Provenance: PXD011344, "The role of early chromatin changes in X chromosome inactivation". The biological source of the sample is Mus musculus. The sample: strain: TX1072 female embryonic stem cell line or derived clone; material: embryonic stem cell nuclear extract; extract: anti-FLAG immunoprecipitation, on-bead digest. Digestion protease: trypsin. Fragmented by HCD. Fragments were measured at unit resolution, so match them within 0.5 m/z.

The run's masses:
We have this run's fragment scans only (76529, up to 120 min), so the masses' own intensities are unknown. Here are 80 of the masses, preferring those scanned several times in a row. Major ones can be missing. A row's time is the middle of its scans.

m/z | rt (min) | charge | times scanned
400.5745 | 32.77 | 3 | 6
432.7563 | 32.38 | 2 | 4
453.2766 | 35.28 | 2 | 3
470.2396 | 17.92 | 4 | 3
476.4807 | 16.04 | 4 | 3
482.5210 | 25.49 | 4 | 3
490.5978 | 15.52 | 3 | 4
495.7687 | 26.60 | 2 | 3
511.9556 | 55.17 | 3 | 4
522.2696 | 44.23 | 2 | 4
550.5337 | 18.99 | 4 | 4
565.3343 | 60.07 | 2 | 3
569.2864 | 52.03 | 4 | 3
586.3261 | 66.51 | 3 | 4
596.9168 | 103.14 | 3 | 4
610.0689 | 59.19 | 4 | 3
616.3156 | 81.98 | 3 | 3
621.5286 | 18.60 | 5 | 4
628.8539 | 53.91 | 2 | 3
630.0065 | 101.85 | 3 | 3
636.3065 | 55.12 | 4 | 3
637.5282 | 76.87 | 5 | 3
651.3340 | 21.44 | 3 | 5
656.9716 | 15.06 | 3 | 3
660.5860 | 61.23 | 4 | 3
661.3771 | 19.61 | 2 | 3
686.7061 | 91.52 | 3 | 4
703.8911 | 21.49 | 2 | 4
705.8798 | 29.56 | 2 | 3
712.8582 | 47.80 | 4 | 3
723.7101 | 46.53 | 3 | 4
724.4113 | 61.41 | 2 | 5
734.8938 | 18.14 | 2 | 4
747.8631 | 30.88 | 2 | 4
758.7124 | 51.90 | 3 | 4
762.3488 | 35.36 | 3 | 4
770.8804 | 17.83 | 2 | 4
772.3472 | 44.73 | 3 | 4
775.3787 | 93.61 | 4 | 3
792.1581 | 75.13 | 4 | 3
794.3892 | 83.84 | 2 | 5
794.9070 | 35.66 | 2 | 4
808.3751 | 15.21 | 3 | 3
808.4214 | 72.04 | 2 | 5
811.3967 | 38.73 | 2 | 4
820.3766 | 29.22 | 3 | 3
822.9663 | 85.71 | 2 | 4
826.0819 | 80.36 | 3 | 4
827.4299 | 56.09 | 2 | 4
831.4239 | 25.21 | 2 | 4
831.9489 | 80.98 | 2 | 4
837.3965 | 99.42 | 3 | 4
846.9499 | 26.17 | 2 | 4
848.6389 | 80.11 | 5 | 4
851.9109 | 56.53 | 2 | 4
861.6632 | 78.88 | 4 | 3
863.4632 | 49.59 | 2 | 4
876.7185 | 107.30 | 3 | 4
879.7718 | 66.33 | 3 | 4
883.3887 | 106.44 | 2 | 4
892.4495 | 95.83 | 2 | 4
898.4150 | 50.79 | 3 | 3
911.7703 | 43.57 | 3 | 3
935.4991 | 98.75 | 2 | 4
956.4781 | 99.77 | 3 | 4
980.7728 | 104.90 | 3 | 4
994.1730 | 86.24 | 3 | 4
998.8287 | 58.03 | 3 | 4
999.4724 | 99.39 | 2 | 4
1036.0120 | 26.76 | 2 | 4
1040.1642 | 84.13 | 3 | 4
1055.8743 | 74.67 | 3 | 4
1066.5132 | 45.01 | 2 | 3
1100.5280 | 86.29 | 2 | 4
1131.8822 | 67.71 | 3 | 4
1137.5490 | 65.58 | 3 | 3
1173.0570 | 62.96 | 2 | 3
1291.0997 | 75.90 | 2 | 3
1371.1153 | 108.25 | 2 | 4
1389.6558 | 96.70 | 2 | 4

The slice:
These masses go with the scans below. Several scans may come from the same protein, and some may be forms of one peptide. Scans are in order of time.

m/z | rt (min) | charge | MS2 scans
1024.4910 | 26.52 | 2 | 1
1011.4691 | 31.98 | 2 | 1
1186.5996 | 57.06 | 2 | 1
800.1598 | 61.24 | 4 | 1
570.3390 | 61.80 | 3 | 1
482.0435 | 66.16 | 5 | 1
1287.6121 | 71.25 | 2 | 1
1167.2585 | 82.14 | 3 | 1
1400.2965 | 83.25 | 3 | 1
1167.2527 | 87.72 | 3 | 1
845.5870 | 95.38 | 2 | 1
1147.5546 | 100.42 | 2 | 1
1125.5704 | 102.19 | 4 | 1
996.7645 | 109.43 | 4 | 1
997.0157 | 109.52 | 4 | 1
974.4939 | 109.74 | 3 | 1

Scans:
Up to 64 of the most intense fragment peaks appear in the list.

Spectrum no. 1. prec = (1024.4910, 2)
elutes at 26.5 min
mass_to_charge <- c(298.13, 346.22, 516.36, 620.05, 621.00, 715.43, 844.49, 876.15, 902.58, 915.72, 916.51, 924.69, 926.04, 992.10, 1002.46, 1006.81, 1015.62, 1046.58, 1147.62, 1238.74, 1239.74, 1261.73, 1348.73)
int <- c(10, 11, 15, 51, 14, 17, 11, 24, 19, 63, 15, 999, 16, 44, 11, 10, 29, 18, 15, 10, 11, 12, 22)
Best match: VTPPCTTSNTTTEAQGINGR
Confidence: 99%
Protein: Uncharacterized protein (Fgd4, Q8BMP1)
Marked peaks: 346.22 is y3+, 516.36 is y5+, 715.43 is y7+, 844.49 is y8+, 876.15 is y17++, 915.72 is y18-H2O++, 924.69 is y18++, 1002.46 is b10+, 1015.62 is parent-H2O++, 1348.73 is y13+

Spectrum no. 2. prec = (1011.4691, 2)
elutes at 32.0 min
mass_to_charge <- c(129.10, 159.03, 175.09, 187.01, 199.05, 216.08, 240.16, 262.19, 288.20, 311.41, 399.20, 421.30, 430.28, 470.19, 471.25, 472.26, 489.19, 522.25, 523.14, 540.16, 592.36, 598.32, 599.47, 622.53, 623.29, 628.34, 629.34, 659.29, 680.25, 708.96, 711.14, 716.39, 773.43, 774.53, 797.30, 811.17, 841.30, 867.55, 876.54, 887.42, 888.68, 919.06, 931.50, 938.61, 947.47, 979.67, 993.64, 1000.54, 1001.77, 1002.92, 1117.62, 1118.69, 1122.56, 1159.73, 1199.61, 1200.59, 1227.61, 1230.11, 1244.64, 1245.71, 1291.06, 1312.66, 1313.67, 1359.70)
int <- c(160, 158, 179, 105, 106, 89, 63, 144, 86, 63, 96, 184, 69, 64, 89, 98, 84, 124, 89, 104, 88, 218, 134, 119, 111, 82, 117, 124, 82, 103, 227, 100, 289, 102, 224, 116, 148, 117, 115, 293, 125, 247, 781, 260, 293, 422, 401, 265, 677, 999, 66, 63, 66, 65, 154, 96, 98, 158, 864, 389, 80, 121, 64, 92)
Best match: SVTNSSSDPFLNGGPYHSR
Confidence: 99%
Protein: WW domain-containing transcription regulator protein 1 (Wwtr1, Q9EPK5)
Marked peaks: 175.09 is y1+, 187.01 is b2+, 262.19 is y2+, 288.20 is b3+, 399.20 is y3+, 471.25 is b5-H2O+, 472.26 is b5-NH3+, 489.19 is b5+, 659.29 is y5+, 680.25 is y12++, 716.39 is y6+, 773.43 is y7+, 774.53 is y7+ isotope, 811.17 is y15++, 887.42 is y8+, 1000.54 is y9+, 1002.92 is parent-H2O++, 1117.62 is b11-H2O+, 1227.61 is y11-NH3+, 1244.64 is y11+, 1245.71 is y11+ isotope, 1359.70 is y12+

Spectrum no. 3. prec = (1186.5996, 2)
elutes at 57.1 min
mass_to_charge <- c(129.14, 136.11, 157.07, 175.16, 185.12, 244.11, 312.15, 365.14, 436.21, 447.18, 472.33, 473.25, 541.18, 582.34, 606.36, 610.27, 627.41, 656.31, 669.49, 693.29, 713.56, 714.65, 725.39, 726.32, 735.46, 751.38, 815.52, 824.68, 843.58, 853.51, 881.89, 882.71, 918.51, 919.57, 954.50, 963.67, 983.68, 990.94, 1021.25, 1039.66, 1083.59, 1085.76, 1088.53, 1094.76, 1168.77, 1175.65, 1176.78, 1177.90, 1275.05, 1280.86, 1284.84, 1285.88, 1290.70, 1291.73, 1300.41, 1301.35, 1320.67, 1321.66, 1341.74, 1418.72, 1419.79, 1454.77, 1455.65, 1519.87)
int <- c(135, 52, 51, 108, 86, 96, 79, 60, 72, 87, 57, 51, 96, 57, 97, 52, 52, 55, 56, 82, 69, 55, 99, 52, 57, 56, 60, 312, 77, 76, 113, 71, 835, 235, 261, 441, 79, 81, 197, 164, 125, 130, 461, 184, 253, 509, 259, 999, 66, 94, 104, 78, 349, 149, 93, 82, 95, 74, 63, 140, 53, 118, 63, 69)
Best match: ALFDYDKTKDSGLPSQGLNFR
Confidence: 99%
Protein: Disks large homolog 1 (Dlg1, Q811D0)
Marked peaks: 136.11 is immonium Y, 175.16 is y1+, 185.12 is b2+, 436.21 is y3+, 447.18 is b4+, 582.34 is a5+, 606.36 is y5+, 610.27 is b5+, 725.39 is b6+, 726.32 is b6+ isotope, 751.38 is y14-H2O++, 815.52 is y15-H2O++, 824.68 is y15++, 853.51 is b7+, 881.89 is y16++, 918.51 is y8+, 919.57 is y8+ isotope, 954.50 is b8+, 963.67 is y17++, 1021.25 is y18++, 1085.76 is y19-H2O++, 1088.53 is y10+, 1094.76 is y19++, 1175.65 is y11+, 1176.78 is y11+ isotope, 1177.90 is parent-H2O++, 1290.70 is y12+, 1291.73 is y12+ isotope, 1341.74 is b12+, 1418.72 is y13+, 1419.79 is y13+ isotope, 1454.77 is b13+, 1455.65 is b13+ isotope, 1519.87 is y14+

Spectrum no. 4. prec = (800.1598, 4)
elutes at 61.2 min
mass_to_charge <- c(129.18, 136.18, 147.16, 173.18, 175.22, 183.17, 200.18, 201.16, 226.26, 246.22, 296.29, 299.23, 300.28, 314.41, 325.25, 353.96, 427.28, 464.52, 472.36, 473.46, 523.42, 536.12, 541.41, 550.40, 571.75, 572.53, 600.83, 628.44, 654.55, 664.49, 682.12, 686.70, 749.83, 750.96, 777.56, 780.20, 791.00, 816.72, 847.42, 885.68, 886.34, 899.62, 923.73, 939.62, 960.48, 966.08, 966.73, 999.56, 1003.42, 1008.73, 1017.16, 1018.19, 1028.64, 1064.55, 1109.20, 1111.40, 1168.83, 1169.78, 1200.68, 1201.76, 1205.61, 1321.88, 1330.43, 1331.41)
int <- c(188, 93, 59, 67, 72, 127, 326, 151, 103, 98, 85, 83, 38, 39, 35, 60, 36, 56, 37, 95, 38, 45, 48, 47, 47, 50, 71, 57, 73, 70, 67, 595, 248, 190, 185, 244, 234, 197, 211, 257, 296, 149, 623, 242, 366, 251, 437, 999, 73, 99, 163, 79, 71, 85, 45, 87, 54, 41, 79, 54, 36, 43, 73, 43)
Best match: LSIPKPNLNSTGVNMMSNVHLQQNNYGVK
Confidence: 99%
Protein: Activity-dependent neuroprotector homeobox protein (Adnp, Q9Z103)
Marked peaks: 129.18 is y1-H2O+, 136.18 is immonium Y, 147.16 is y1+, 173.18 is a2+, 183.17 is b2-H2O+, 246.22 is y2+, 296.29 is b3-H2O+, 600.83 is y10++, 816.72 is y14++ or y22+++, 966.08 is b26+++, 999.56 is b19++, 1017.16 is y18++, 1064.55 is b10+, 1111.40 is y20++, 1200.68 is y10+, 1201.76 is y10+ isotope, 1205.61 is b12-NH3+, 1321.88 is b13+, 1330.43 is y24++

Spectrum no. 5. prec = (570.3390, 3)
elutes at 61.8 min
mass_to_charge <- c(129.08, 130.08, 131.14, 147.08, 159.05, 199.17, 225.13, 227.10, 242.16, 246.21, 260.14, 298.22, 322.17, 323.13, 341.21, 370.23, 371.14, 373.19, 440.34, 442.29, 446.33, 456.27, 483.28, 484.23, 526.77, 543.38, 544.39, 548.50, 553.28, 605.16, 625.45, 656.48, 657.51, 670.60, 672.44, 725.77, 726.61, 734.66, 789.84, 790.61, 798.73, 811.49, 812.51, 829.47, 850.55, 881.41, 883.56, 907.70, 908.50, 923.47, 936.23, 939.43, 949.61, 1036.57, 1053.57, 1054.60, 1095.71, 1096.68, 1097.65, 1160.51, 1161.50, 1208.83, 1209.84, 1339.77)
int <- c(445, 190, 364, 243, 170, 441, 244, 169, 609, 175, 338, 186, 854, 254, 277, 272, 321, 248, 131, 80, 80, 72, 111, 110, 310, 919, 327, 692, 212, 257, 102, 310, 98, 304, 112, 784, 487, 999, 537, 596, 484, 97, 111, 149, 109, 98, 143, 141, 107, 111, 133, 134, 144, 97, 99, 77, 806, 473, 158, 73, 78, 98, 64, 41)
Best match: IQQMLPDKVIPSLVK
Confidence: 99%
Protein: REST corepressor 2 (Rcor2, Q8C796)
Marked peaks: 129.08 is y1-H2O+, 147.08 is y1+, 225.13 is b2-NH3+, 242.16 is b2+, 246.21 is y2+, 341.21 is y3-H2O+, 370.23 is b3+, 442.29 is y8++, 446.33 is y4+, 483.28 is b4-H2O+, 543.38 is y5+, 544.39 is y5+ isotope, 548.50 is y10++, 605.16 is y11++, 656.48 is y6+, 657.51 is y6+ isotope, 670.60 is y12++, 734.66 is y13++, 798.73 is y14++, 883.56 is y8+, 1036.57 is b9-NH3+, 1053.57 is b9+, 1054.60 is b9+ isotope, 1095.71 is y10+, 1096.68 is y10+ isotope, 1208.83 is y11+, 1209.84 is y11+ isotope, 1339.77 is y12+

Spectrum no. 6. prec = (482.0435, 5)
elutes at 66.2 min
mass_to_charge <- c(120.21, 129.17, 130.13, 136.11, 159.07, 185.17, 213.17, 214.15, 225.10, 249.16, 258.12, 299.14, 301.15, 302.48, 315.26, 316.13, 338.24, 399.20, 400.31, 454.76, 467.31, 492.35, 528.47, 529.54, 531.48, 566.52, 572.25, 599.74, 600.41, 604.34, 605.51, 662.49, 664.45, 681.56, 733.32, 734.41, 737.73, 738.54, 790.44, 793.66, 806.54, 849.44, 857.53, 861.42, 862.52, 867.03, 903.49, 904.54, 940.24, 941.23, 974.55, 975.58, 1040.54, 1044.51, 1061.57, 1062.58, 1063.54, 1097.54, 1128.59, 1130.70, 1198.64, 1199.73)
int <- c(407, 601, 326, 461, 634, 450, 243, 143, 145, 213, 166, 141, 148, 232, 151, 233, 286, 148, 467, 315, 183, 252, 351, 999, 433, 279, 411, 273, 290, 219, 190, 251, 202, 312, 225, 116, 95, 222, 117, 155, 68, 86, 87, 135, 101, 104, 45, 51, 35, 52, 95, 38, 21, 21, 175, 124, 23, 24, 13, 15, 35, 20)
Best match: IVWEFEQLYHSLKEHEYR
Confidence: 99%
Protein: Zinc finger protein RFP (Trim27, Q62158)
Marked peaks: 120.21 is immonium F, 136.11 is immonium Y, 159.07 is immonium W, 185.17 is a2+, 213.17 is b2+, 338.24 is y2+, 399.20 is b3+, 400.31 is y9+++, 454.76 is y10+++, 467.31 is y3+, 492.35 is y11+++, 528.47 is b4+, 531.48 is y8++, 599.74 is y9++, 604.34 is y4+, 681.56 is y10++, 733.32 is y5+, 734.41 is y5+ isotope, 737.73 is y11++, 857.53 is y13-H2O++, 861.42 is y6+, 904.54 is a7+, 940.24 is y14++, 974.55 is y7+, 975.58 is y7+ isotope, 1044.51 is y8-NH3+, 1061.57 is y8+, 1062.58 is y8+ isotope, 1097.54 is y16++, 1198.64 is y9+, 1199.73 is y9+ isotope

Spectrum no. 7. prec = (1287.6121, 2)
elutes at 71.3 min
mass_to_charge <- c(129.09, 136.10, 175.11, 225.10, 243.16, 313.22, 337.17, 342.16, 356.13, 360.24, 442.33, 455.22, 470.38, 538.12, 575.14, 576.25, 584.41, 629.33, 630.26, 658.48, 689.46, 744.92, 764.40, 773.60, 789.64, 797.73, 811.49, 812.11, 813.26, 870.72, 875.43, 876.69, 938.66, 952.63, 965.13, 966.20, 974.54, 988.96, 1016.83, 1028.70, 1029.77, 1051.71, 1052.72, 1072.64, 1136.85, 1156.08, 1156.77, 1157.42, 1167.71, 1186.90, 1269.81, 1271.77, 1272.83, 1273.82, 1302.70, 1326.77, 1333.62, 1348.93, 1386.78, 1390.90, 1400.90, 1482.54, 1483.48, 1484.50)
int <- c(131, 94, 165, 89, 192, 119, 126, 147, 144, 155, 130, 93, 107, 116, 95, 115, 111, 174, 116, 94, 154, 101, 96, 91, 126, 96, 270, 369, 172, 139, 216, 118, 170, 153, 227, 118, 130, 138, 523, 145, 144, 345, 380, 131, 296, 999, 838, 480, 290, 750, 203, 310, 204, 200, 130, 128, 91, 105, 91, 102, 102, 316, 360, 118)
Best match: ELLVSQQEEDLDNSVGELSEGQR
Confidence: 99%
Protein: Protein TALPID3 (Talpid3, E9PV87)
Marked peaks: 175.11 is y1+, 225.10 is b2-H2O+, 243.16 is b2+, 342.16 is y3-H2O+, 356.13 is b3+, 360.24 is y3+, 455.22 is b4+, 576.25 is y5+, 689.46 is y6+, 875.43 is y8+, 974.54 is y9+, 1016.83 is y18++, 1051.71 is y19-H2O++

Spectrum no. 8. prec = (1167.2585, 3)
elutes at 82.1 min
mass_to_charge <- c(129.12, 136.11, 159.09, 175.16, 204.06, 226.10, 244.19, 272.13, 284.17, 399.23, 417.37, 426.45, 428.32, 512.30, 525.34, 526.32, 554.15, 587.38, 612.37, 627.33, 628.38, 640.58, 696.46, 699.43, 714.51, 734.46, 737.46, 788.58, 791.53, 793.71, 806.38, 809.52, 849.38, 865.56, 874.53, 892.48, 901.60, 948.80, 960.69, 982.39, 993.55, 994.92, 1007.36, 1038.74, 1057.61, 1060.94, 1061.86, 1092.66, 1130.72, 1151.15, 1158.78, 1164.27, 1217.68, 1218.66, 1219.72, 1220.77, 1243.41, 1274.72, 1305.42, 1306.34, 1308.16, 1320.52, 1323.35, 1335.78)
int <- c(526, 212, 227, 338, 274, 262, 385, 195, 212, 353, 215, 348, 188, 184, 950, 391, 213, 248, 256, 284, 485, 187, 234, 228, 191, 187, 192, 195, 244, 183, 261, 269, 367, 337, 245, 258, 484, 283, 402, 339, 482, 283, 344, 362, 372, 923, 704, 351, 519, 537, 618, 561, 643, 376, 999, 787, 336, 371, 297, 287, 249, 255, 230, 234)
Best match: KDPPQLSVQILPSVDIDSVSYSSTDGASSPPSPK picked at isotope +1
Confidence: 90%
Protein: Protein TALPID3 (Talpid3, E9PV87)
Marked peaks: 129.12 is y1-H2O+, 136.11 is immonium Y, 226.10 is b2-H2O+ or y2-H2O+, 244.19 is y2+ or b2+, 428.32 is y4+, 525.34 is y5+, 526.32 is y5+ isotope, 554.15 is b10++, 612.37 is y6+, 699.43 is y7+, 734.46 is y15++, 809.52 is b15++ or y9-H2O+, 865.56 is b8+, 993.55 is b9+, 1130.72 is y12+, 1217.68 is y13+, 1218.66 is y13+ isotope, 1219.72 is b11+, 1220.77 is b11+ isotope

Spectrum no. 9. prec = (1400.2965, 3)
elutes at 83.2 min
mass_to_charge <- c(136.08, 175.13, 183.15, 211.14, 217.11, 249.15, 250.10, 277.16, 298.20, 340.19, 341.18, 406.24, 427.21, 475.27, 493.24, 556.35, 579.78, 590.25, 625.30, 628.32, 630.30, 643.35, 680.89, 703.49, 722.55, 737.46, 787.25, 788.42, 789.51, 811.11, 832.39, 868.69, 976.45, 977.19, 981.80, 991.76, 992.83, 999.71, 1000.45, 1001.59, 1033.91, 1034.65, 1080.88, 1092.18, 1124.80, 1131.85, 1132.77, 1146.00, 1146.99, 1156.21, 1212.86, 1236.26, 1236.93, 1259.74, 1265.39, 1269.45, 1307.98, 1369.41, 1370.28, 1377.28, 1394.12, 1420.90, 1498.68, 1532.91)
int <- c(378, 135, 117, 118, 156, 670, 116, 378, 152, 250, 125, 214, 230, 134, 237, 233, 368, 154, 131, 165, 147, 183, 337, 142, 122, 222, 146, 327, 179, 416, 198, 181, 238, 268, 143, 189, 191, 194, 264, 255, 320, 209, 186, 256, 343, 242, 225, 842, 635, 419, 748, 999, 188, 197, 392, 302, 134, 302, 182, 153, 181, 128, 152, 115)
Best match: YIESPLESESPN[Deamidated]DSLILEDDSEDFISDNREENQNVR
Confidence: 35%
Not ruled out: YIESPLESESPNDSLILEDDSEDFISDNREENQNVR picked at isotope +1 (15%); YIESPLESESPNDSLILEDDSEDFISDN[Deamidated]REENQNVR (5%); other (45%)
Protein: M-phase phosphoprotein 8 (Mphosph8, Q3TYA6), if the peptide is right
Marked peaks (first sequence): 136.08 is immonium Y, 175.13 is y1+, 249.15 is a2+, 277.16 is b2+, 406.24 is b3+, 475.27 is b4-H2O+, 493.24 is b4+, 579.78 is y9++, 590.25 is b5+, 630.30 is y5+, 680.89 is y11++, 703.49 is b6+, 737.46 is y12++, 811.11 is y13++, 832.39 is b7+, 868.69 is y14++, 976.45 is y16++, 1000.45 is b18-H2O++, 1033.91 is y17++, 1124.80 is b20++, 1156.21 is y19++, 1212.86 is y20++, 1236.26 is y32+++, 1265.39 is y33+++, 1269.45 is y21++, 1369.41 is y23++, 1532.91 is y26++

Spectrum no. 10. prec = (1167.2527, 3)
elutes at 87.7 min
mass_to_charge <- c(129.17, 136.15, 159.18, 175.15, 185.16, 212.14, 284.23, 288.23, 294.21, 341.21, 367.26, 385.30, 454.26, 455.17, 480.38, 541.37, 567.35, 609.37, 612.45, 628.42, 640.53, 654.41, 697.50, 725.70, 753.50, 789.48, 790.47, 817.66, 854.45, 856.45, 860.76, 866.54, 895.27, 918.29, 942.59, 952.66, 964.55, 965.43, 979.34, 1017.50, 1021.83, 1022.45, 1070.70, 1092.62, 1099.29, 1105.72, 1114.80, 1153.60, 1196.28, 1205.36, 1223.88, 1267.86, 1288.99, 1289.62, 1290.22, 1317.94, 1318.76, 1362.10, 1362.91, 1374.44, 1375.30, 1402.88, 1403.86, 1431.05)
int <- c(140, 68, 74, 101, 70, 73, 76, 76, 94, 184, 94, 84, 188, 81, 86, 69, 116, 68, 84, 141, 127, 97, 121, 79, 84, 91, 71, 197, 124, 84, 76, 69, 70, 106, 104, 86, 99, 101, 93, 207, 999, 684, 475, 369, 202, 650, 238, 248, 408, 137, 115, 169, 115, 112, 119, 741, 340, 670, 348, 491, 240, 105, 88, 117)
Best match: unknown

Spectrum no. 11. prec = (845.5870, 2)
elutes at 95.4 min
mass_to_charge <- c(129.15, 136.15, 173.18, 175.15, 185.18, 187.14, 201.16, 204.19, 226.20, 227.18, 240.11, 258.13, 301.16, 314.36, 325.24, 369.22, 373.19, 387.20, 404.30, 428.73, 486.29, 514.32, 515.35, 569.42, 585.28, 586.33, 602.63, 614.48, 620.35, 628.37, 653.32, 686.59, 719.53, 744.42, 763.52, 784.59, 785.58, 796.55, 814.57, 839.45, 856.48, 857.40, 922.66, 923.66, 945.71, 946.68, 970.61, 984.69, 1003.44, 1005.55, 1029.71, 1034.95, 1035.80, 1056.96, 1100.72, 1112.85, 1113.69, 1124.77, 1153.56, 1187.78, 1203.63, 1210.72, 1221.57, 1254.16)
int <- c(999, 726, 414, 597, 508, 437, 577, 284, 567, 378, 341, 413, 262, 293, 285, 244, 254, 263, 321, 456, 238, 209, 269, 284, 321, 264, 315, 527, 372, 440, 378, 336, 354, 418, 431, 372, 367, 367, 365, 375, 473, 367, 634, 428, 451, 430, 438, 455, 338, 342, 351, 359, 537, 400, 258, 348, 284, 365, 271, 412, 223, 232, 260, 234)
Best match: unknown

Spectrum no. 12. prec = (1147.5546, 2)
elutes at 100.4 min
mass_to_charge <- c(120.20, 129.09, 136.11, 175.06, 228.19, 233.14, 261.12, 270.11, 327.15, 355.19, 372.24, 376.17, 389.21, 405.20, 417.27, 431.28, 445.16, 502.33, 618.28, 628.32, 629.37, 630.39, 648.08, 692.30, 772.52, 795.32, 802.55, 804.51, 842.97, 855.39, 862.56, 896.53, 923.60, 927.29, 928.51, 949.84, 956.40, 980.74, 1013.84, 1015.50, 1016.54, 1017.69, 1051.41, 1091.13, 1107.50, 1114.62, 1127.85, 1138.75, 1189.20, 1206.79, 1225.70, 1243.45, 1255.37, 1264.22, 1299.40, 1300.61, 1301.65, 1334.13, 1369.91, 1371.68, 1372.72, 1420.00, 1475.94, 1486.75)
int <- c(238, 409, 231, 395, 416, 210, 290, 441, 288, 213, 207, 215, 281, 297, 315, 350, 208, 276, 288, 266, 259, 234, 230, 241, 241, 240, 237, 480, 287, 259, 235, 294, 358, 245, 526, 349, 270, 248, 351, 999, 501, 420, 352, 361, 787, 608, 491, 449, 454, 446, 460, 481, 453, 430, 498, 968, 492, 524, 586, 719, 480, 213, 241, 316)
Best match: VGIFLDYDAGEVSFYNVTER
Confidence: 99%
Protein: Zinc finger protein RFP (Trim27, Q62158)
Marked peaks: 120.20 is immonium F, 129.09 is a2+, 136.11 is immonium Y, 175.06 is y1+, 270.11 is b3+, 389.21 is a4+, 405.20 is y3+, 417.27 is b4+, 502.33 is a5+, 618.28 is y5+, 628.32 is b6-NH3+, 923.60 is b8+, 928.51 is y7+, 1015.50 is y8+, 1016.54 is y8+ isotope, 1051.41 is b10+, 1114.62 is y9+, 1138.75 is parent-H2O++, 1243.45 is y10+, 1300.61 is y11+, 1301.65 is y11+ isotope, 1371.68 is y12+, 1372.72 is y12+ isotope, 1486.75 is y13+

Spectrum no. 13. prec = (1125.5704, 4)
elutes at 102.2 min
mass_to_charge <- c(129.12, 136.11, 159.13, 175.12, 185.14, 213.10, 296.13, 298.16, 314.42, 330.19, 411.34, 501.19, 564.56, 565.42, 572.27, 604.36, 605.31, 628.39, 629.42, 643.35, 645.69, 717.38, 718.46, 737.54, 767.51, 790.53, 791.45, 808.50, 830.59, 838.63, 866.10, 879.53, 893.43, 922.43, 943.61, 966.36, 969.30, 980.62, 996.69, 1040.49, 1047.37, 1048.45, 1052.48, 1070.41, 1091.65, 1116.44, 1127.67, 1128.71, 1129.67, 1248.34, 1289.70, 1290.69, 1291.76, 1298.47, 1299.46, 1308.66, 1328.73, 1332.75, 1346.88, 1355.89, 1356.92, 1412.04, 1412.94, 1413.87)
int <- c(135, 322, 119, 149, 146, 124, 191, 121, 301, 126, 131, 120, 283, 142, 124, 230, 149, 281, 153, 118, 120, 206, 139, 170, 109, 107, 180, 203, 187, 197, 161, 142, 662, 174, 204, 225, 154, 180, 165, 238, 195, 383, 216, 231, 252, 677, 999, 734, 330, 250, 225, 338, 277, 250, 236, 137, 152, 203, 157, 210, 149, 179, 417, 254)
Best match: MQSDMEKIQELREAQLYSVDVTLDPDTAYPSLILSDNLR picked at isotope +2
Confidence: 70%
Not ruled out: MQ[Deamidated]SDMEKIQELREAQLYSVDVTLDPDTAYPSLILSDNLR picked at isotope +1 (10%); MQSDMEKIQELREAQ[Deamidated]LYSVDVTLDPDTAYPSLILSDNLR picked at isotope +1 (5%); other (15%)
A deamidated peptide is hard to tell from a heavier isotope of the unmodified one.
Protein: Zinc finger protein RFP (Trim27, Q62158)
Marked peaks (first sequence): 136.11 is immonium Y, 175.12 is y1+, 330.19 is b3-NH3+, 564.56 is y10++, 604.36 is y5+, 717.38 is y6+, 830.59 is y7+, 866.10 is b22+++, 943.61 is y8+, 1052.48 is y19++, 1091.65 is b9+, 1127.67 is y10+, 1128.71 is y10+ isotope, 1290.69 is y11+, 1291.76 is y11+ isotope, 1298.47 is b22++

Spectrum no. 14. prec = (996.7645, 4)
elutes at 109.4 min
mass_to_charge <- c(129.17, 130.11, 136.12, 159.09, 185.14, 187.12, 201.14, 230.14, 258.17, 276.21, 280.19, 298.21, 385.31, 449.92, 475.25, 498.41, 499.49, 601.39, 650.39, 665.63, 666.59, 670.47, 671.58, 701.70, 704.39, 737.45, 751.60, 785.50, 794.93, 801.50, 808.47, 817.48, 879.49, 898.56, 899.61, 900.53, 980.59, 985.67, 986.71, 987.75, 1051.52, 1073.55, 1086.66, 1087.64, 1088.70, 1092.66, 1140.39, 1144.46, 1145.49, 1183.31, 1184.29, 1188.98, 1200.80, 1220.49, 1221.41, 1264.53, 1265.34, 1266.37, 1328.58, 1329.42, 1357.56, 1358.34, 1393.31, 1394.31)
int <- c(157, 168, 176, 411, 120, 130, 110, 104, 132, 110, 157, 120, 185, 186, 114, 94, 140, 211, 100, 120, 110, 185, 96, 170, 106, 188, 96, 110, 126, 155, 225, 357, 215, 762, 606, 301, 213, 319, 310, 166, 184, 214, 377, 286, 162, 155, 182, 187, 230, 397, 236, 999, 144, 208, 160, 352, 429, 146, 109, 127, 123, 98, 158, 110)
Best match: KGGVTSAPQN[Deamidated]GFWAVSLWYGKEYWALTSPMTALPLR
Confidence: 75%
Not ruled out: KGGVTSAPQNGFWAVSLWYGKEYWALTSPMTALPLR picked at isotope +1 (15%); KGGVTSAPQ[Deamidated]NGFWAVSLWYGKEYWALTSPMTALPLR (5%)
Protein: Zinc finger protein RFP (Trim27, Q62158)
Marked peaks (first sequence): 136.12 is immonium Y, 159.09 is immonium W, 385.31 is y3+, 449.92 is y8++, 498.41 is y4+, 601.39 is b7+, 670.47 is y6+, 671.58 is y6+ isotope, 751.60 is b15++, 794.93 is b16++, 801.50 is y7+, 808.47 is b9-H2O+, 898.56 is y8+, 980.59 is b11-H2O+, 985.67 is y9+, 1086.66 is y10+, 1087.64 is y10+ isotope, 1145.49 is b12+, 1183.31 is b22++, 1200.80 is b33+++, 1264.53 is b23++, 1357.56 is b24++, 1393.31 is b25++

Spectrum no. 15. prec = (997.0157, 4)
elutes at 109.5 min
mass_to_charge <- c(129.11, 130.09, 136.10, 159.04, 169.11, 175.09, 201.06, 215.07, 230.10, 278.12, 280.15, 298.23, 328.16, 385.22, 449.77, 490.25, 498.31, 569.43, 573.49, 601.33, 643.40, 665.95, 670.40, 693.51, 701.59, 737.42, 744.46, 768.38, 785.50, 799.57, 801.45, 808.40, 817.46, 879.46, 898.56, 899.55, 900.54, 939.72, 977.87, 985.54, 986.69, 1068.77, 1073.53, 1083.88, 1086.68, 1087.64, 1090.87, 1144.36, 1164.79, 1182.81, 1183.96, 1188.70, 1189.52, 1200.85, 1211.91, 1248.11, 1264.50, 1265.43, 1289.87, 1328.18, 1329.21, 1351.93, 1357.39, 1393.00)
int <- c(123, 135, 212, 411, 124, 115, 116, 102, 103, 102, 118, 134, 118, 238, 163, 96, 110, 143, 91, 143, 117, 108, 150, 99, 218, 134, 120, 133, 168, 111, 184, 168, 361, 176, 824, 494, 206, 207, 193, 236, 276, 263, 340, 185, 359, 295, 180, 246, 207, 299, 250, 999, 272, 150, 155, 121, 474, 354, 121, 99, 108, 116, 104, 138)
Best match: KGGVTSAPQNGFWAVSLWYGKEYWALTSPMTALPLR picked at isotope +2
Confidence: 95%
Protein: Zinc finger protein RFP (Trim27, Q62158)
Marked peaks: 136.10 is immonium Y, 159.04 is immonium W, 169.11 is b2-NH3+, 175.09 is y1+, 215.07 is a3+, 385.22 is y3+, 449.77 is y8++, 498.31 is y4+, 569.43 is y5+, 601.33 is b7+, 665.95 is b13++, 670.40 is y6+, 701.59 is b14++, 799.57 is y20+++, 801.45 is y7+, 808.40 is b9-H2O+, 898.56 is y8+, 899.55 is y8+ isotope, 985.54 is y9+, 1086.68 is y10+, 1087.64 is y10+ isotope, 1182.81 is b22++, 1264.50 is b23++, 1357.39 is b24++, 1393.00 is b25++

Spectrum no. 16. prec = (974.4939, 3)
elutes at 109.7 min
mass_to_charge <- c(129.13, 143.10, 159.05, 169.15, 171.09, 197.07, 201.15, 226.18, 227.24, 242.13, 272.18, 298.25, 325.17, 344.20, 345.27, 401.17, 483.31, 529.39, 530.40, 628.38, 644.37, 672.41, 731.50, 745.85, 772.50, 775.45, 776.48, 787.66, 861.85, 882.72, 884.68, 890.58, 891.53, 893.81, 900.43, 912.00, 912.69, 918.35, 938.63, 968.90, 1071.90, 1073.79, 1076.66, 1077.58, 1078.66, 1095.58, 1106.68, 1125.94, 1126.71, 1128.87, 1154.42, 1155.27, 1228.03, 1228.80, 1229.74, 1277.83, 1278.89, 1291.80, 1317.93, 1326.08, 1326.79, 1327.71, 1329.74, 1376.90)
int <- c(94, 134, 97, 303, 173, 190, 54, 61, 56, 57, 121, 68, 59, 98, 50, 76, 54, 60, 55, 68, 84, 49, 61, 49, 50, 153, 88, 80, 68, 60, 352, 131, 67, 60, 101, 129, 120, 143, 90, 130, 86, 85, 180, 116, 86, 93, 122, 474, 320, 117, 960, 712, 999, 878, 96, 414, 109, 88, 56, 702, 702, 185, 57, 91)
Best match: GLTPVFGPYTRPTESELWDMWAVIR
Confidence: 90%
Protein: Mesoderm-specific transcript protein (Mest, Q07646)
Marked peaks: 143.10 is a2+, 159.05 is immonium W, 171.09 is b2+, 272.18 is b3+, 644.37 is y5+, 672.41 is b7+, 775.45 is y6+, 776.48 is y6+ isotope, 890.58 is y7+, 891.53 is y7+ isotope, 968.90 is parent-H2O+++, 1076.66 is y8+, 1077.58 is y8+ isotope, 1125.94 is y18++, 1154.42 is y19++, 1228.03 is y20++, 1317.93 is b23++, 1326.08 is y22++

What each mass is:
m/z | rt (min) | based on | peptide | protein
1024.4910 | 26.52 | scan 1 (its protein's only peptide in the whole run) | VTPPCTTSNTTTEAQGINGR | Fgd4 (rests on one peptide)
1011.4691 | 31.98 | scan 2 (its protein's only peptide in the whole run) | SVTNSSSDPFLNGGPYHSR | Wwtr1 (rests on one peptide)
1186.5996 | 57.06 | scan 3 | ALFDYDKTKDSGLPSQGLNFR | Dlg1
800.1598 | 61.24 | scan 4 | LSIPKPNLNSTGVNMMSNVHLQQNNYGVK | Adnp
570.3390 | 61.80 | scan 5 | IQQMLPDKVIPSLVK | Rcor2
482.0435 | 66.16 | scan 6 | IVWEFEQLYHSLKEHEYR | Trim27
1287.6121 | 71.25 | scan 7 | ELLVSQQEEDLDNSVGELSEGQR | Talpid3
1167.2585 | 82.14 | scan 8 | KDPPQLSVQILPSVDIDSVSYSSTDGASSPPSPK picked at isotope +1 | Talpid3
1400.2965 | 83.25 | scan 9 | YIESPLESESPN[Deamidated]DSLILEDDSEDFISDNREENQNVR (only a guess) | Mphosph8, if the peptide is right
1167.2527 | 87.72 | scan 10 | unlabelled | -
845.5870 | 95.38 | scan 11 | unlabelled | -
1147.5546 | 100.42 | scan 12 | VGIFLDYDAGEVSFYNVTER | Trim27
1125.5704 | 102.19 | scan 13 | MQSDMEKIQELREAQLYSVDVTLDPDTAYPSLILSDNLR picked at isotope +2 (uncertain) | Trim27
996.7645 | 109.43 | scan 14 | KGGVTSAPQN[Deamidated]GFWAVSLWYGKEYWALTSPMTALPLR (modification uncertain) | Trim27
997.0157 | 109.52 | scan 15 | KGGVTSAPQNGFWAVSLWYGKEYWALTSPMTALPLR picked at isotope +2 | Trim27
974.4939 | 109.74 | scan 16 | GLTPVFGPYTRPTESELWDMWAVIR | Mest

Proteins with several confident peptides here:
- Scans 6, 12, 13, 14 and 15: 4 peptides of Zinc finger protein RFP (Trim27, Q62158). These scans cover residues 182-199, 298-336, 395-430 and 436-455 of its 513 residues.
- Scans 7 and 8: 2 peptides of Protein TALPID3 (Talpid3, E9PV87). These scans cover residues 808-841 and 1316-1338 of its 1520 residues.